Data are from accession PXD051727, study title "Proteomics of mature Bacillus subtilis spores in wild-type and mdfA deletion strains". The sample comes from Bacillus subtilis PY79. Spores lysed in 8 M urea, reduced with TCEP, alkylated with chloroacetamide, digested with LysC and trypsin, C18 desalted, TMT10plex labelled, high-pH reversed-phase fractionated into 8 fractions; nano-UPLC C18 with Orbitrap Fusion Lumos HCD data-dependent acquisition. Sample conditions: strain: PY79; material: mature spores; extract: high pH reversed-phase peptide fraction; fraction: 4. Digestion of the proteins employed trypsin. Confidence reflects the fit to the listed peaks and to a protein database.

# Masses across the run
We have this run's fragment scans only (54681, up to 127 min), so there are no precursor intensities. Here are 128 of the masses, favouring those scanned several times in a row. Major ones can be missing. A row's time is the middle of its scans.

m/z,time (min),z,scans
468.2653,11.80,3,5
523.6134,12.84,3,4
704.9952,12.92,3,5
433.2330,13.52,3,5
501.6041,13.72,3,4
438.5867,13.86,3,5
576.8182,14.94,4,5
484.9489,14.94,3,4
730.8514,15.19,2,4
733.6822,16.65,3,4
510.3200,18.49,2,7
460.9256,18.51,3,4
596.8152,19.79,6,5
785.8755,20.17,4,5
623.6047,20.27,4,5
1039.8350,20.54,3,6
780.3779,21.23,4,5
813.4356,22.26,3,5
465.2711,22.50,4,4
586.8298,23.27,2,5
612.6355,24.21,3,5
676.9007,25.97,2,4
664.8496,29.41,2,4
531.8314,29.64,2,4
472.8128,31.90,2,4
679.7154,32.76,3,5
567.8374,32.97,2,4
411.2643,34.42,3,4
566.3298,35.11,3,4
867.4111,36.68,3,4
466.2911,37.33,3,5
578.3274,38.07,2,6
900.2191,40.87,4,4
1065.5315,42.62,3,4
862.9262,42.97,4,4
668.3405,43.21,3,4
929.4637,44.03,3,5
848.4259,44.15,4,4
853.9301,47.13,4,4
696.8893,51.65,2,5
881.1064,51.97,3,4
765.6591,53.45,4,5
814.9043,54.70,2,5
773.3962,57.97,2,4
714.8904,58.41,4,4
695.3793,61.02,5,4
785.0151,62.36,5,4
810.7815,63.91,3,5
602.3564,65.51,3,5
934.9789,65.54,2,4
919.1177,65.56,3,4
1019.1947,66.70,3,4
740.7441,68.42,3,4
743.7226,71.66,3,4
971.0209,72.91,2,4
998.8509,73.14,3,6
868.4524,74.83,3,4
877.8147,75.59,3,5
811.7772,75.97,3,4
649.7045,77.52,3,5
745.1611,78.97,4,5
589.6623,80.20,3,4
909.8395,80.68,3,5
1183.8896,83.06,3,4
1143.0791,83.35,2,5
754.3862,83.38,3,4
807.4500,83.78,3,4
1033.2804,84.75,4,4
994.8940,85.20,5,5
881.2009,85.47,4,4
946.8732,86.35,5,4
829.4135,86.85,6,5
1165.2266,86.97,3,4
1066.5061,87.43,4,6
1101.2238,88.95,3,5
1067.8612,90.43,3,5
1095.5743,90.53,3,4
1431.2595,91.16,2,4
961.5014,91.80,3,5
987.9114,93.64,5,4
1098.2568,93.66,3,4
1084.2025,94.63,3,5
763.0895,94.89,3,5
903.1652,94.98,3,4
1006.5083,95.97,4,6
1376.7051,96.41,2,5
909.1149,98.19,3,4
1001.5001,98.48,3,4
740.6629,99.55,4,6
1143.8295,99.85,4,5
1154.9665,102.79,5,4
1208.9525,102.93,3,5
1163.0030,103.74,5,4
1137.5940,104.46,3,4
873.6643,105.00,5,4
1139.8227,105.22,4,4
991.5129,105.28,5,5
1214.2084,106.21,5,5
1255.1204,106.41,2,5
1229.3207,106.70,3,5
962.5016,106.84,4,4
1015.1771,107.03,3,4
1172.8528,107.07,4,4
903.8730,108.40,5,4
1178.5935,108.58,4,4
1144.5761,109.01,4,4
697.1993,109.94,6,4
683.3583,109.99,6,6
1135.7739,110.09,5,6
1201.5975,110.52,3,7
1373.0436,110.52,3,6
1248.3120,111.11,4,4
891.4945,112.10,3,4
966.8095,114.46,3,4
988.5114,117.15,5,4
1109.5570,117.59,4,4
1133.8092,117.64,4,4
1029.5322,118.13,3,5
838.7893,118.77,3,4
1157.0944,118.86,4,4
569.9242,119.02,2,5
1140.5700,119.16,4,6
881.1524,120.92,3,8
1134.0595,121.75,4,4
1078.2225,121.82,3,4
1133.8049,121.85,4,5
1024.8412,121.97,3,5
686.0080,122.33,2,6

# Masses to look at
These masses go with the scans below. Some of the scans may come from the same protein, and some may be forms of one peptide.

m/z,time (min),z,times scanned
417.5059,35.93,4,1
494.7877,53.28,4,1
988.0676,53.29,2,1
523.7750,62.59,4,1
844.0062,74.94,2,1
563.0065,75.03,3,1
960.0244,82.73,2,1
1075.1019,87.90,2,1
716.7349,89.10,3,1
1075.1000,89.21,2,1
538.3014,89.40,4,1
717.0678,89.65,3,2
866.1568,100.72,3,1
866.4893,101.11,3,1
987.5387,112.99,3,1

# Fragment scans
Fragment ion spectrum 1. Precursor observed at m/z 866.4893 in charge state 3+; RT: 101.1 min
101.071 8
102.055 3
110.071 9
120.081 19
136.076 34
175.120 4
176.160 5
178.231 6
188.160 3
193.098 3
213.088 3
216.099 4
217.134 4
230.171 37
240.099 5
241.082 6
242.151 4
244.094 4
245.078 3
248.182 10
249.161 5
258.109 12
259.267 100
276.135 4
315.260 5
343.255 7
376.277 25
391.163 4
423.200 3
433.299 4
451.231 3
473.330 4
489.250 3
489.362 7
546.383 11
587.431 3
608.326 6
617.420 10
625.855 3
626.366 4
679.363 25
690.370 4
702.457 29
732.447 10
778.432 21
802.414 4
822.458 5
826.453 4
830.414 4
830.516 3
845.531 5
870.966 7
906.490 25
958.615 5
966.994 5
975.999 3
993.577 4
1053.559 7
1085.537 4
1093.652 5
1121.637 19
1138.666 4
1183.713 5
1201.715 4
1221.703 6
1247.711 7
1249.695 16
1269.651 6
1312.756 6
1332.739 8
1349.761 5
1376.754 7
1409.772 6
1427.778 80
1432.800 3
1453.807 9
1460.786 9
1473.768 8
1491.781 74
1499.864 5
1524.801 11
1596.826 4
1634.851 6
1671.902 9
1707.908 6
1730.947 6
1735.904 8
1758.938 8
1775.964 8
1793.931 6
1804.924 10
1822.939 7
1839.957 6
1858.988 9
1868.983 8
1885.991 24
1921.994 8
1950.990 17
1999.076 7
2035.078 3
Likeliest peptide: [TMT6plex]-NTYAVQFQDEIVLIDAGIK[TMT6plex] with an M+2 precursor
P(correct): 0.98
Other candidates: -
Matched peaks:
376.277 → y1
489.362 → y2
546.383 → y3
617.420 → y4
732.447 → y5
845.531 → y6
958.615 → y7
608.326 → b3
679.363 → b4
778.432 → b5
906.490 → b6
1053.559 → b7
242.151 → internal AGI
244.094 → internal DAG
391.163 → internal FQD
101.071 → Q immonium
102.055 → E immonium
120.081 → F immonium
136.076 → Y immonium
230.171 → tag ion

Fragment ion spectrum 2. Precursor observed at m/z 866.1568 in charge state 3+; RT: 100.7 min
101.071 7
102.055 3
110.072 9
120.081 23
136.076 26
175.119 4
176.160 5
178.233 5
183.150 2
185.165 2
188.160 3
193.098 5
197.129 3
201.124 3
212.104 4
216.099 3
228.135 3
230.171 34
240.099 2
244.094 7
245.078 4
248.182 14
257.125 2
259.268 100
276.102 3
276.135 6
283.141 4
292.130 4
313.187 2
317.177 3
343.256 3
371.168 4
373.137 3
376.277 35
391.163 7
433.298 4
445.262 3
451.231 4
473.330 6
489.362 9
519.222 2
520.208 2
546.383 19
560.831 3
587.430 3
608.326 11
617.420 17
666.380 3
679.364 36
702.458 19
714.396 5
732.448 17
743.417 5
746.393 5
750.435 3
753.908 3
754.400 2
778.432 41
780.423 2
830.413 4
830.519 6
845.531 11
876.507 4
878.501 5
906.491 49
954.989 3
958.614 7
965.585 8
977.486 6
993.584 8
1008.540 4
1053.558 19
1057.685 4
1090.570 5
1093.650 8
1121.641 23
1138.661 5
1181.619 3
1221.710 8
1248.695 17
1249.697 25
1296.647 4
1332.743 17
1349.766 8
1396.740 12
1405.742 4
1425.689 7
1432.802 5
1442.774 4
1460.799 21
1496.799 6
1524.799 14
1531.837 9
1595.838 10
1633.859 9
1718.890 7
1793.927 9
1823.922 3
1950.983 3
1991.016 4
Likeliest peptide: [TMT6plex]-NTYAVQFQDEIVLIDAGIK[TMT6plex] with an M+1 precursor
P(correct): 0.99
Other candidates: -
Matched peaks:
376.277 → y1
489.362 → y2
546.383 → y3
617.420 → y4
732.448 → y5
845.531 → y6
958.614 → y7
1057.685 → y8
445.262 → b2
608.326 → b3
679.364 → b4
778.432 → b5
906.491 → b6
1053.558 → b7
1181.619 → b8
1296.647 → b9
1425.689 → b10
750.435 → a5
878.501 → a6
244.094 → internal DAG
373.137 → internal QDE
391.163 → internal FQD
519.222 → internal QFQD
520.208 → internal FQDE
101.071 → Q immonium
102.055 → E immonium
120.081 → F immonium
136.076 → Y immonium
230.171 → tag ion

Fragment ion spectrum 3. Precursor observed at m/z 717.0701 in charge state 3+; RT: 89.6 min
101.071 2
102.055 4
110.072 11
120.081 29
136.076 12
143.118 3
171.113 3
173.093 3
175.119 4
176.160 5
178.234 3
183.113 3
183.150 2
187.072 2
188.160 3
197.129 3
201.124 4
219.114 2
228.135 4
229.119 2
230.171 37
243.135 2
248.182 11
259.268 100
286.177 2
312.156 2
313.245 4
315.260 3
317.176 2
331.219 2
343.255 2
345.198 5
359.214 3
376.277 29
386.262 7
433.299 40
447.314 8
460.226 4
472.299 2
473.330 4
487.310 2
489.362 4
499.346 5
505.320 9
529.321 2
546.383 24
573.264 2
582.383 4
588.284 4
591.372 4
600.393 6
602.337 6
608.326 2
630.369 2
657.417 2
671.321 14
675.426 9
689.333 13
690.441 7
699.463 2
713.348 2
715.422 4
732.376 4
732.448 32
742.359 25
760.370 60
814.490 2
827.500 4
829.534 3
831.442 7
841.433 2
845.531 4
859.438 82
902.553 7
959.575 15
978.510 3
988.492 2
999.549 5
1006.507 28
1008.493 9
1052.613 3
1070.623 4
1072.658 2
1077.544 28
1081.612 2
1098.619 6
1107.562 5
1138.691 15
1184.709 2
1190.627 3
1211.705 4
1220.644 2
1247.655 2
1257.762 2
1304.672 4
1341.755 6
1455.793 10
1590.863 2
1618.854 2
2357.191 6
Likeliest peptide: [TMT6plex]-N[Deamidated]DQTAVFALGGLGEIGK[TMT6plex]
P(correct): 0.99
Other candidates: -
Matched peaks:
376.277 → y1
433.299 → y2
546.383 → y3
675.426 → y4
732.448 → y5
845.531 → y6
902.553 → y7
959.575 → y8
1072.658 → y9
602.337 → y16+++
345.198 → b1
460.226 → b2
588.284 → b3
689.333 → b4
760.370 → b5
859.438 → b6
1006.507 → b7
1077.544 → b8
1190.627 → b9
1247.655 → b10
1304.672 → b11
657.417 → y4-H2O
715.422 → y5-NH3
671.321 → b4-H2O
742.359 → b5-H2O
841.433 → b6-H2O
988.492 → b7-H2O
732.376 → a5
831.442 → a6
978.510 → a7
143.118 → internal AV-CO
171.113 → internal AV
173.093 → internal TA
187.072 → internal GE
219.114 → internal FA
228.135 → internal LGG
243.135 → internal EI
101.071 → Q immonium
102.055 → E immonium
120.081 → F immonium
230.171 → tag ion

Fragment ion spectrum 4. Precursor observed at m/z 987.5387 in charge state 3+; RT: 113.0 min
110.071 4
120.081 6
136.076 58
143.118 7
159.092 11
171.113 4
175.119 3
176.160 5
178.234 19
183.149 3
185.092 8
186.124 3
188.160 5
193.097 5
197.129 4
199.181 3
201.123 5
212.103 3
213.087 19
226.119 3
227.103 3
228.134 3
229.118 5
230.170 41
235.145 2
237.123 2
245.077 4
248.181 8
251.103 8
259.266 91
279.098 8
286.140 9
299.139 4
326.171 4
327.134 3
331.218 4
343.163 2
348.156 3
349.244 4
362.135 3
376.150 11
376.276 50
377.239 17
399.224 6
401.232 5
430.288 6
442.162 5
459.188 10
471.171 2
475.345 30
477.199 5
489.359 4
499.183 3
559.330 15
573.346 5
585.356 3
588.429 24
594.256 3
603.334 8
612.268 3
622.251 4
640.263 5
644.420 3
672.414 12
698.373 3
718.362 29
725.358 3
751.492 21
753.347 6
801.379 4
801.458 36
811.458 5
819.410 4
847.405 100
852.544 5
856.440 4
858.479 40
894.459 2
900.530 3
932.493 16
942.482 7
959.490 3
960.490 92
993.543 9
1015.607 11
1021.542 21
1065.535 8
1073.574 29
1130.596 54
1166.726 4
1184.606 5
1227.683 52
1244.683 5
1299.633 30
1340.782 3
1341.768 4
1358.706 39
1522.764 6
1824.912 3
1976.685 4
Likeliest peptide: [TMT6plex]-FPEDELLGIDYVIPDYTYLVK[TMT6plex]
P(correct): 0.99
Other candidates: -
Matched peaks:
376.276 → y1
475.345 → y2
588.429 → y3
751.492 → y4
852.544 → y5
1015.607 → y6
1227.683 → y8
377.239 → b1
603.334 → b3
718.362 → b4
847.405 → b5
960.490 → b6
1073.574 → b7
1130.596 → b8
1358.706 → b10
942.482 → b6-H2O
349.244 → a1
819.410 → a5
932.493 → a6
143.118 → internal LG-CO
171.113 → internal LG
185.092 → internal PD-CO
201.123 → internal ID-CO
213.087 → internal PD
227.103 → internal PE
229.118 → internal ID
245.077 → internal ED
251.103 → internal DY-CO
279.098 → internal DY
286.140 → internal GID
326.171 → internal IPD
376.150 → internal PDY
399.224 → internal LGID
471.171 → internal PEDE
477.199 → internal PDYT
640.263 → internal PDYTY
753.347 → internal PDYTYL
120.081 → F immonium
136.076 → Y immonium
230.170 → tag ion

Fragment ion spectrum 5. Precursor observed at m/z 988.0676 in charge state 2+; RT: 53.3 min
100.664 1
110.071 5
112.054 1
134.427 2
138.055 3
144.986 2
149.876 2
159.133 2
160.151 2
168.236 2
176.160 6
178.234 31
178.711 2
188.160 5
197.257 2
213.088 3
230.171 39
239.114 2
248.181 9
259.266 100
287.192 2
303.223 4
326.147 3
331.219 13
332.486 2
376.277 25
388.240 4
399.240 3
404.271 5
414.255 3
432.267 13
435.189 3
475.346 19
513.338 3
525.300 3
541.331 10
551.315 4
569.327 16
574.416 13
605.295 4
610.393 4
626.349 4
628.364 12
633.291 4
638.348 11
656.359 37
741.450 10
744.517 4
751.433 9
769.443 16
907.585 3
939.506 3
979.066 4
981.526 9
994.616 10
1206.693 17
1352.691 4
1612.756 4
Likeliest peptide: [TMT6plex]-TTHSIPDSYGIVVK[TMT6plex]
P(correct): 0.99
Other candidates: -
Matched peaks:
376.277 → y1
475.346 → y2
574.416 → y3
744.517 → y5
907.585 → y6
994.616 → y7
1206.693 → y9
331.219 → b1
432.267 → b2
569.327 → b3
656.359 → b4
769.443 → b5
981.526 → b7
414.255 → b2-H2O
551.315 → b3-H2O
638.348 → b4-H2O
751.433 → b5-H2O
303.223 → a1
404.271 → a2
541.331 → a3
628.364 → a4
741.450 → a5
979.066 → precursor-H2O++
213.088 → internal PD
239.114 → internal TH
326.147 → internal THS
633.291 → internal PDSYGI
110.071 → H immonium
230.171 → tag ion

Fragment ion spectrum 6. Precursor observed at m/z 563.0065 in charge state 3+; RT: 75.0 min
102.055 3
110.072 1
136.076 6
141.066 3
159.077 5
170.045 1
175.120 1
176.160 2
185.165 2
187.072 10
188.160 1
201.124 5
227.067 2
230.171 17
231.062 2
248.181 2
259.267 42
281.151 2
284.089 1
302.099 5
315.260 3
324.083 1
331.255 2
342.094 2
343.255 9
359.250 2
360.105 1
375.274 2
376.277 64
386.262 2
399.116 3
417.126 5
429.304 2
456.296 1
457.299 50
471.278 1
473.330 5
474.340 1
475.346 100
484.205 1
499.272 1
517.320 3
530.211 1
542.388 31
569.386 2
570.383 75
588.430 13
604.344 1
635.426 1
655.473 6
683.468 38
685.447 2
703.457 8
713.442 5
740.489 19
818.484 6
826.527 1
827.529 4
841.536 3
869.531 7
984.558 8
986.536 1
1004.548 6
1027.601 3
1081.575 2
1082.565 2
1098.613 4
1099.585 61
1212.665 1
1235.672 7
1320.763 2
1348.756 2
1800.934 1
Likeliest peptide: [TMT6plex]-LNIIGEDDIVK[TMT6plex]
P(correct): 0.99
Other candidates: -
Matched peaks:
376.277 → y1
475.346 → y2
588.430 → y3
703.457 → y4
818.484 → y5
1004.548 → y7
343.255 → b1
457.299 → b2
570.383 → b3
683.468 → b4
740.489 → b5
869.531 → b6
984.558 → b7
1099.585 → b8
1212.665 → b9
359.250 → y1-NH3
685.447 → y4-H2O
986.536 → y7-H2O
1081.575 → b8-H2O
1082.565 → b8-NH3
315.260 → a1
429.304 → a2
542.388 → a3
655.473 → a4
841.536 → a6
159.077 → internal GE-CO
187.072 → internal GE
231.062 → internal DD
284.089 → internal GED-H2O
302.099 → internal GED
342.094 → internal EDD-H2O
360.105 → internal EDD
417.126 → internal GEDD
102.055 → E immonium
230.171 → tag ion

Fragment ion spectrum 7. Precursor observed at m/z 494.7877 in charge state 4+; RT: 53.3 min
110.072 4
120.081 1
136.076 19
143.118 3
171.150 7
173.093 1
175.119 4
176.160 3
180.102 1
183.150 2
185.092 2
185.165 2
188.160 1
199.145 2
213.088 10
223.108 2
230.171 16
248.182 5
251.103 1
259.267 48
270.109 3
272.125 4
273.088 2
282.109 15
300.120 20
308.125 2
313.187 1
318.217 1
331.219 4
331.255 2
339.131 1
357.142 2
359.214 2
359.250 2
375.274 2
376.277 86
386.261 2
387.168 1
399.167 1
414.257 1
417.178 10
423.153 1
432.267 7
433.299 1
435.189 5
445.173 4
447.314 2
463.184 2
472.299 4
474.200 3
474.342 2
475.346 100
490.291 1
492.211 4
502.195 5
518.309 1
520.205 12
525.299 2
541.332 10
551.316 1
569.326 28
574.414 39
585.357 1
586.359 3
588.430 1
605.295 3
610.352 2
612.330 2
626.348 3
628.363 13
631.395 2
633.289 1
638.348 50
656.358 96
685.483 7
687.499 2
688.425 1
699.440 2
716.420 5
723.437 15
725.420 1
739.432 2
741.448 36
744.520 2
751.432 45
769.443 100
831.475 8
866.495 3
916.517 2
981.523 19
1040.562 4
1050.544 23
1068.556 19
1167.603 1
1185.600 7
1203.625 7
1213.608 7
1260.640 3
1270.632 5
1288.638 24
Likeliest peptide: [TMT6plex]-TTHSIPDSYGIVVK[TMT6plex] with an M+1 precursor
P(correct): 0.99
Other candidates: -
Matched peaks:
376.277 → y1
475.346 → y2
574.414 → y3
687.499 → y4
744.520 → y5
331.219 → b1
432.267 → b2
569.326 → b3
656.358 → b4
769.443 → b5
866.495 → b6
981.523 → b7
1068.556 → b8
1288.638 → b10
359.250 → y1-NH3
414.257 → b2-H2O
551.316 → b3-H2O
638.348 → b4-H2O
751.432 → b5-H2O
1050.544 → b8-H2O
1213.608 → b9-H2O
1270.632 → b10-H2O
541.332 → a3
628.363 → a4
741.448 → a5
1040.562 → a8
1260.640 → a10
171.150 → internal VV-CO
185.092 → internal PD-CO
199.145 → internal VV
213.088 → internal PD
223.108 → internal SY-CO
251.103 → internal SY
282.109 → internal PDS-H2O
300.120 → internal PDS
308.125 → internal SYG
423.153 → internal DSYG
463.184 → internal PDSY
520.205 → internal PDSYG
633.289 → internal PDSYGI
110.072 → H immonium
136.076 → Y immonium
230.171 → tag ion

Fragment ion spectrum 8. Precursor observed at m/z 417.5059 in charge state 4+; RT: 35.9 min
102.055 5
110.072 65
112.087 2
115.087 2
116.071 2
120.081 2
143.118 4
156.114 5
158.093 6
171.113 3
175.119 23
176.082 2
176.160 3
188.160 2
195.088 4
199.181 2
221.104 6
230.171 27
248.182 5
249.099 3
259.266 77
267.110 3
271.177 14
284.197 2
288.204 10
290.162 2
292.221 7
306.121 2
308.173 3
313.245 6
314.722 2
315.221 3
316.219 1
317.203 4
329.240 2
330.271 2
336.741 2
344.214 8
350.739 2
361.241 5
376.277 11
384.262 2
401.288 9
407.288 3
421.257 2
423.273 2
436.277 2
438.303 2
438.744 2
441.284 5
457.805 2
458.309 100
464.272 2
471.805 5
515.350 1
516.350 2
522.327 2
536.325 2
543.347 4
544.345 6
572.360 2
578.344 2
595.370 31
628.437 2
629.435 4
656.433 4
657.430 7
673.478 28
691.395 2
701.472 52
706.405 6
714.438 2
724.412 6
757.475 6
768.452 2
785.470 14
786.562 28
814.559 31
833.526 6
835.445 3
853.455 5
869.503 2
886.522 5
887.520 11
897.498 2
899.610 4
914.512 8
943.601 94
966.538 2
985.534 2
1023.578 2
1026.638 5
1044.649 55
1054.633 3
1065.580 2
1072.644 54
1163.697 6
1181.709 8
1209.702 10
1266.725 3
Likeliest peptide: [TMT6plex]-NK[TMT6plex]LEEHGLLR
P(correct): 0.99
Other candidates: -
Matched peaks:
175.119 → y1
288.204 → y2
401.288 → y3
458.309 → y4
595.370 → y5
724.412 → y6
853.455 → y7
966.538 → y8
344.214 → b1
701.472 → b2
814.559 → b3
943.601 → b4
1072.644 → b5
1209.702 → b6
1266.725 → b7
158.093 → y1-NH3
271.177 → y2-NH3
384.262 → y3-NH3
441.284 → y4-NH3
578.344 → y5-NH3
706.405 → y6-H2O
835.445 → y7-H2O
1054.633 → b5-H2O
316.219 → a1
673.478 → a2
786.562 → a3
1044.649 → a5
1181.709 → a6
143.118 → internal GL-CO
171.113 → internal GL
195.088 → internal HG
249.099 → internal EH-H2O
267.110 → internal EH
284.197 → internal GLL
308.173 → internal HGL
421.257 → internal HGLL
102.055 → E immonium
110.072 → H immonium
112.087 → R-NH3 immonium
230.171 → tag ion

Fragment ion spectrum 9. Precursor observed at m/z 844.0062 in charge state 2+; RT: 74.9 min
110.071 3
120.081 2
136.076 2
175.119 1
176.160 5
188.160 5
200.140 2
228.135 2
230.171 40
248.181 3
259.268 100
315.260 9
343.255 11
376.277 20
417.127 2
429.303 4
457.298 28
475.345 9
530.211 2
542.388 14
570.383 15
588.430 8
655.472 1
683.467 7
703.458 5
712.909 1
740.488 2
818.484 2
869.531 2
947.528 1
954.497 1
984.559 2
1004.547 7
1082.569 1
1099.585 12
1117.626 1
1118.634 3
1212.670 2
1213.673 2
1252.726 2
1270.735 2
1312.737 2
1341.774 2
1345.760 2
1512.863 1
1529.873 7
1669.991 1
The same neutral mass as scan 6, in a different charge state and at about the same time. Shared peaks include scan 6's b8, b9, y1, y2, y3, y4, y5 and y7.
Likeliest peptide: [TMT6plex]-LNIIGEDDIVK[TMT6plex]
P(correct): 0.99
Other candidates: -
Matched peaks:
376.277 → y1
475.345 → y2
588.430 → y3
703.458 → y4
818.484 → y5
947.528 → y6
1004.547 → y7
1117.626 → y8
343.255 → b1
457.298 → b2
570.383 → b3
683.467 → b4
740.488 → b5
869.531 → b6
984.559 → b7
1099.585 → b8
1212.670 → b9
1082.569 → b8-NH3
315.260 → a1
429.303 → a2
542.388 → a3
655.472 → a4
200.140 → internal NI-CO
228.135 → internal NI
417.127 → internal GEDD
230.171 → tag ion
1213.673 → b9 13C

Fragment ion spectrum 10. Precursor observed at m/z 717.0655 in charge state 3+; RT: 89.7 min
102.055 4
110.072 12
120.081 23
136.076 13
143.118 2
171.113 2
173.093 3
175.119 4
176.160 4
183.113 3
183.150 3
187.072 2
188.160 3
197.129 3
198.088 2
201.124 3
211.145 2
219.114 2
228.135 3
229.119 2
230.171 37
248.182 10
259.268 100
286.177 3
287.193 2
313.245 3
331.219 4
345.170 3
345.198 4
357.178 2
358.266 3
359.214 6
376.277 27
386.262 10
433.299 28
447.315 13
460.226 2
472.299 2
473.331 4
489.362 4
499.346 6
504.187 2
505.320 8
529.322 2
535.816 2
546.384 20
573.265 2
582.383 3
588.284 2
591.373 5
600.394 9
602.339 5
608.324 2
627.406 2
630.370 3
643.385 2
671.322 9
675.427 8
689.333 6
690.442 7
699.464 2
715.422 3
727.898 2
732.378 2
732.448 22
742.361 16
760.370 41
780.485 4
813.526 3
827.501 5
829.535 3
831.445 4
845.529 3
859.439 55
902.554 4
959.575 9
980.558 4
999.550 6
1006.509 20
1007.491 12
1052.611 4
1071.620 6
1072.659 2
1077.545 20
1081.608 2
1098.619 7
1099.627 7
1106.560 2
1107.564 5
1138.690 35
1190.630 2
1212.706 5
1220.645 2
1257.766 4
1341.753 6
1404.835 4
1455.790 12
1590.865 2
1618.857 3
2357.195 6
Same precursor as scan 3 and at about the same time. Shared peaks include that scan's y3, y4, y5, y6, y7, y8, y9 and y16+++.
Likeliest peptide: [TMT6plex]-N[Deamidated]DQTAVFALGGLGEIGK[TMT6plex]
P(correct): 0.99
Other candidates: -
Matched peaks:
376.277 → y1
433.299 → y2
546.384 → y3
675.427 → y4
732.448 → y5
845.529 → y6
902.554 → y7
959.575 → y8
1072.659 → y9
602.339 → y16+++
345.198 → b1
460.226 → b2
588.284 → b3
689.333 → b4
760.370 → b5
859.439 → b6
1006.509 → b7
1077.545 → b8
1190.630 → b9
358.266 → y1-H2O
715.422 → y5-NH3
671.322 → b4-H2O
742.361 → b5-H2O
732.378 → a5
831.445 → a6
228.135 → internal LGG
357.178 → internal GLGE
102.055 → E immonium
120.081 → F immonium
230.171 → tag ion

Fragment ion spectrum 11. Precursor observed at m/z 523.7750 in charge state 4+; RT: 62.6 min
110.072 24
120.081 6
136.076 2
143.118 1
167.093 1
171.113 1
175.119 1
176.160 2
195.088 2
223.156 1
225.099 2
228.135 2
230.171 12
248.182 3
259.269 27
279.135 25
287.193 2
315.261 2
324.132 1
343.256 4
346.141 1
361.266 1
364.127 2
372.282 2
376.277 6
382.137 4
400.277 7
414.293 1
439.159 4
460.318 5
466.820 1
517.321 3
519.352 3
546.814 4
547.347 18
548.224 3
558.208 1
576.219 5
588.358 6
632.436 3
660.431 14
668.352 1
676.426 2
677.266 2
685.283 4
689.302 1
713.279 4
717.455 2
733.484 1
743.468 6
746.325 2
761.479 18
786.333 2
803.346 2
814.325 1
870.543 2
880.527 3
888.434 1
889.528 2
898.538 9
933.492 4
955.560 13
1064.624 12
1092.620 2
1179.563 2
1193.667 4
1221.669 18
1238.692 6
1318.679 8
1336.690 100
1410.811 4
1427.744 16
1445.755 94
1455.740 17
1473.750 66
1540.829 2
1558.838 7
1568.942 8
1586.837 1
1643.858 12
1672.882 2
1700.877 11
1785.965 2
Likeliest peptide: [TMT6plex]-GLFITHGHEDHIGGIPY
P(correct): 0.99
Other candidates: -
Matched peaks:
279.135 → y2
287.193 → b1
400.277 → b2
547.347 → b3
660.431 → b4
761.479 → b5
898.538 → b6
955.560 → b7
1092.620 → b8
546.814 → b8++
1221.669 → b9
1336.690 → b10
1473.750 → b11
1586.837 → b12
1643.858 → b13
1700.877 → b14
743.468 → b5-H2O
880.527 → b6-H2O
1318.679 → b10-H2O
1455.740 → b11-H2O
372.282 → a2
519.352 → a3
632.436 → a4
733.484 → a5
870.543 → a6
1064.624 → a8
1193.667 → a9
1445.755 → a11
1558.838 → a12
1672.882 → a14
143.118 → internal IG-CO
167.093 → internal HG-CO
171.113 → internal IG
195.088 → internal HG
228.135 → internal IGG
324.132 → internal GHE
364.127 → internal HED-H2O
382.137 → internal HED
439.159 → internal GHED
110.072 → H immonium
120.081 → F immonium
136.076 → Y immonium
230.171 → tag ion

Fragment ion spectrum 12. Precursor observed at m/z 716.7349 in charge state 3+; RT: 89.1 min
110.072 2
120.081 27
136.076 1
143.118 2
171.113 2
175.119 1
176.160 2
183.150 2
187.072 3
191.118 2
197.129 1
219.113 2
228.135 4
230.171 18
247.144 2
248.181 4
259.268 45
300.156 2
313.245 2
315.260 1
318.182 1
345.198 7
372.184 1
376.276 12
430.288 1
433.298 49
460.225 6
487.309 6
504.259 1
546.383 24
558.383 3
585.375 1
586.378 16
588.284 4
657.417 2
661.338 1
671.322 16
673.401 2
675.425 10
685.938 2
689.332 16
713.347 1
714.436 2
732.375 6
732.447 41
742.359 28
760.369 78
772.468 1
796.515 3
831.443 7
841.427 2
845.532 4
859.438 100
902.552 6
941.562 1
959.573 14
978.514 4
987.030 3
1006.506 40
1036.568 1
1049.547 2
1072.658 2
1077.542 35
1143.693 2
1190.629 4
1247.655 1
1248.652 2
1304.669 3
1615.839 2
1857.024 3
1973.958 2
Compared with scan 10, this peptide measures about 0.99 Da lighter. The peaks in common include scan 10's y2, y3, y4, y5, y6, y7, y8 and y9.
Likeliest peptide: [TMT6plex]-NDQTAVFALGGLGEIGK[TMT6plex]
P(correct): 0.90
Other candidates: -
Matched peaks:
376.276 → y1
433.298 → y2
546.383 → y3
675.425 → y4
732.447 → y5
845.532 → y6
902.552 → y7
959.573 → y8
1072.658 → y9
1143.693 → y10
657.417 → y4-H2O
714.436 → y5-H2O
941.562 → y8-H2O
671.322 → b4-NH3
742.359 → b5-NH3
841.427 → b6-NH3
228.135 → internal LGG
300.156 → internal LGE
318.182 → internal AVF
120.081 → F immonium
230.171 → tag ion

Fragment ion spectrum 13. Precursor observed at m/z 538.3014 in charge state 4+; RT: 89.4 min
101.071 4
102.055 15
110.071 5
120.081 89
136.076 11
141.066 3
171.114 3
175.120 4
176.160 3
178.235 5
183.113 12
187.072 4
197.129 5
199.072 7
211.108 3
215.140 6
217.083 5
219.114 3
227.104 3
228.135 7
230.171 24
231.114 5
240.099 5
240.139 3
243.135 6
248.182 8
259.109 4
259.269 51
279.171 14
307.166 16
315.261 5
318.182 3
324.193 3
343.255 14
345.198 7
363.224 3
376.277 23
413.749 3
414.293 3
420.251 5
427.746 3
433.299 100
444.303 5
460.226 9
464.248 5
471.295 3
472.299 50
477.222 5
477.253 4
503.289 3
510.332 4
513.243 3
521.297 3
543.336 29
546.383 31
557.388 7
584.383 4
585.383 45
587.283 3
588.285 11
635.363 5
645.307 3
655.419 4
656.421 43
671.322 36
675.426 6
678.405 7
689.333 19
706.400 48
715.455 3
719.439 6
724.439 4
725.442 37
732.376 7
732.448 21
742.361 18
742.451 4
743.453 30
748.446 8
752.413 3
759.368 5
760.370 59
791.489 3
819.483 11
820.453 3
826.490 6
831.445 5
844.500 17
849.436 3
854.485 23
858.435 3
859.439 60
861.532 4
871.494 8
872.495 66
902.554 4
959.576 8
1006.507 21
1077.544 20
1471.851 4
Likeliest peptide: [TMT6plex]-N[Deamidated]DQTAVFALGGLGEIGK[TMT6plex] with an M+1 precursor
P(correct): 0.90
Other candidates: -
Matched peaks:
376.277 → y1
433.299 → y2
546.383 → y3
675.426 → y4
732.448 → y5
902.554 → y7
959.576 → y8
345.198 → b1
460.226 → b2
588.285 → b3
689.333 → b4
760.370 → b5
859.439 → b6
1006.507 → b7
1077.544 → b8
671.322 → b4-H2O
742.361 → b5-H2O
732.376 → a5
831.445 → a6
228.135 → internal LGG
318.182 → internal AVF
101.071 → Q immonium
102.055 → E immonium
120.081 → F immonium
230.171 → tag ion

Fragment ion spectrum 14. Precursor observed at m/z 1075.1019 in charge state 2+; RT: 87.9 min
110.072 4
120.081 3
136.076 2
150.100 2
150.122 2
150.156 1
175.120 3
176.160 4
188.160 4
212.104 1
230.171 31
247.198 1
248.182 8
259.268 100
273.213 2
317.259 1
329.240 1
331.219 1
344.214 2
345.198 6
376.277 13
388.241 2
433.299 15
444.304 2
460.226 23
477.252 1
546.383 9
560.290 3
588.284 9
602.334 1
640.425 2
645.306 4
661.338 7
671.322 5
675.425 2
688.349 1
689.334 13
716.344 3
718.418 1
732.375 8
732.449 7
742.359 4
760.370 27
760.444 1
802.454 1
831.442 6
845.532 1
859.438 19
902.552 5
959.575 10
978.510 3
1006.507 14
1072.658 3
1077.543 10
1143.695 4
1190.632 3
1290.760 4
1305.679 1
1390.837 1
The same neutral mass as scan 3, at another charge, but 2 min earlier. The peaks in common include that scan's y2, y3, y4, y5, y6, y7, y8 and y9.
Likeliest peptide: [TMT6plex]-N[Deamidated]DQTAVFALGGLGEIGK[TMT6plex]
P(correct): 0.98
Other candidates: -
Matched peaks:
376.277 → y1
433.299 → y2
546.383 → y3
675.425 → y4
732.449 → y5
845.532 → y6
902.552 → y7
959.575 → y8
1072.658 → y9
1143.695 → y10
1290.760 → y11
345.198 → b1
460.226 → b2
588.284 → b3
689.334 → b4
760.370 → b5
859.438 → b6
1006.507 → b7
1077.543 → b8
1190.632 → b9
671.322 → b4-H2O
742.359 → b5-H2O
560.290 → a3
661.338 → a4
732.375 → a5
831.442 → a6
978.510 → a7
120.081 → F immonium
230.171 → tag ion

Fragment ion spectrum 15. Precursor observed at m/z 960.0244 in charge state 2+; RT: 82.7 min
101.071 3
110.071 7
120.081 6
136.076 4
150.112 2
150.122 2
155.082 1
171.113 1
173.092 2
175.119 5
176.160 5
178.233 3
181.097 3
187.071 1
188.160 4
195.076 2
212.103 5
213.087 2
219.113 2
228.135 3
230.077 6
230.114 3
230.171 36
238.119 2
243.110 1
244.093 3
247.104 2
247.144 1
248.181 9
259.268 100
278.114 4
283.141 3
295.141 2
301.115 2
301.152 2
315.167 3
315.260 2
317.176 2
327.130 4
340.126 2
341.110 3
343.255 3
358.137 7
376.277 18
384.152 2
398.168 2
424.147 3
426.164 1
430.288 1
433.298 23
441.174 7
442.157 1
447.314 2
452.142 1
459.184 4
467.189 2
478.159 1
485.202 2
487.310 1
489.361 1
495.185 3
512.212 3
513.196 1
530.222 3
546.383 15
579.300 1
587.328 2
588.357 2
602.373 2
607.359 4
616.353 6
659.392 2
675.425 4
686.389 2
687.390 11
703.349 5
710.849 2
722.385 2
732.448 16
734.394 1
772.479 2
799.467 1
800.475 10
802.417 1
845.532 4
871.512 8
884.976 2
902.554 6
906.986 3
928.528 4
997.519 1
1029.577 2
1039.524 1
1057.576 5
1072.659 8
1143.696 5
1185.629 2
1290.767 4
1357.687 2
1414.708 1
Compared with scan 12, the neutral mass is about 229.15 Da lighter. The peaks in common include scan 12's y2, y3, y4, y5, y6, y7, y9 and y10.
Likeliest peptide: NDQTAVFALGGLGEIGK[TMT6plex]
P(correct): 0.99
Other candidates: -
Matched peaks:
376.277 → y1
433.298 → y2
546.383 → y3
675.425 → y4
732.448 → y5
845.532 → y6
902.554 → y7
1072.659 → y9
1143.696 → y10
1290.767 → y11
230.077 → b2
358.137 → b3
459.184 → b4
530.222 → b5
340.126 → b3-H2O
341.110 → b3-NH3
441.174 → b4-H2O
442.157 → b4-NH3
512.212 → b5-H2O
513.196 → b5-NH3
228.135 → internal LGG
283.141 → internal QTA-H2O
301.152 → internal QTA
101.071 → Q immonium
120.081 → F immonium
230.171 → tag ion

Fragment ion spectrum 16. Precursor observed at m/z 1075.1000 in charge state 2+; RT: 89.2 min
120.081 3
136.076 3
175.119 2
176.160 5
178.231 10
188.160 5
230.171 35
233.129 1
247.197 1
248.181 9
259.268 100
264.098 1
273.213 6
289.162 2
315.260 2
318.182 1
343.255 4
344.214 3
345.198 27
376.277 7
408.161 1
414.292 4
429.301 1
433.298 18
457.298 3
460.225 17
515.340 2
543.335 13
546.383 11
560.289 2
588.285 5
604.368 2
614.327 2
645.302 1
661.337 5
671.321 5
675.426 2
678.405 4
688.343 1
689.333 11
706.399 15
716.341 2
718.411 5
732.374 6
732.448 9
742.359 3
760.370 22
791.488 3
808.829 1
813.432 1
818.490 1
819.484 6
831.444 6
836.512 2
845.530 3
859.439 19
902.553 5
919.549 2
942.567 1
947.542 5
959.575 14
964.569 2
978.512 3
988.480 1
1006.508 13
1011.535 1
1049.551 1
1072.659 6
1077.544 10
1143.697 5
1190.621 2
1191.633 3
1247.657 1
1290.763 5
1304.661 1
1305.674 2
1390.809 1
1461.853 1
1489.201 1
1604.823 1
The same neutral mass as scan 3, at another charge and at about the same time. Shared peaks include scan 3's y2, y3, y4, y5, y6, y7, y8 and y9.
Likeliest peptide: [TMT6plex]-N[Deamidated]DQTAVFALGGLGEIGK[TMT6plex]
P(correct): 0.99
Other candidates: -
Matched peaks:
376.277 → y1
433.298 → y2
546.383 → y3
675.426 → y4
732.448 → y5
845.530 → y6
902.553 → y7
959.575 → y8
1072.659 → y9
1143.697 → y10
1290.763 → y11
345.198 → b1
460.225 → b2
588.285 → b3
689.333 → b4
760.370 → b5
859.439 → b6
1006.508 → b7
1077.544 → b8
1190.621 → b9
1247.657 → b10
1304.661 → b11
671.321 → b4-H2O
742.359 → b5-H2O
560.289 → a3
661.337 → a4
732.374 → a5
831.444 → a6
978.512 → a7
1049.551 → a8
318.182 → internal AVF
120.081 → F immonium
230.171 → tag ion
1191.633 → b9 13C

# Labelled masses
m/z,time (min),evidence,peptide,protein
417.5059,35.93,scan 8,[TMT6plex]-NK[TMT6plex]LEEHGLLR,rnjA
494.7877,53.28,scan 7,[TMT6plex]-TTHSIPDSYGIVVK[TMT6plex] with an M+1 precursor,rnjA
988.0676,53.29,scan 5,[TMT6plex]-TTHSIPDSYGIVVK[TMT6plex],rnjA
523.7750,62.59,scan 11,[TMT6plex]-GLFITHGHEDHIGGIPY,rnjA
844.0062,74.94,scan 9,[TMT6plex]-LNIIGEDDIVK[TMT6plex],rnjA
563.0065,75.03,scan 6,[TMT6plex]-LNIIGEDDIVK[TMT6plex],rnjA
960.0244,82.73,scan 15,NDQTAVFALGGLGEIGK[TMT6plex],rnjA
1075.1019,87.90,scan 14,[TMT6plex]-N[Deamidated]DQTAVFALGGLGEIGK[TMT6plex],rnjA
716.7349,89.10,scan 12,[TMT6plex]-NDQTAVFALGGLGEIGK[TMT6plex],rnjA
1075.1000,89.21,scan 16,[TMT6plex]-N[Deamidated]DQTAVFALGGLGEIGK[TMT6plex],rnjA
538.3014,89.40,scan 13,[TMT6plex]-N[Deamidated]DQTAVFALGGLGEIGK[TMT6plex] with an M+1 precursor,rnjA
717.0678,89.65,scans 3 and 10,[TMT6plex]-N[Deamidated]DQTAVFALGGLGEIGK[TMT6plex],rnjA
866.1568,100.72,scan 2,[TMT6plex]-NTYAVQFQDEIVLIDAGIK[TMT6plex] with an M+1 precursor,rnjA
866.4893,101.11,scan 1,[TMT6plex]-NTYAVQFQDEIVLIDAGIK[TMT6plex] with an M+2 precursor,rnjA
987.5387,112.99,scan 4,[TMT6plex]-FPEDELLGIDYVIPDYTYLVK[TMT6plex],rnjA

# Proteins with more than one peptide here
- Scans 1, 2, 3, 4, 5, 6, 7, 8, 9, 10, 11, 12, 13, 14, 15 and 16: 7 peptides of Ribonuclease J1 (rnjA, Q45493). These scans cover residues 6-62, 69-85, 106-115, 119-129 and 140-153 of its 555 residues.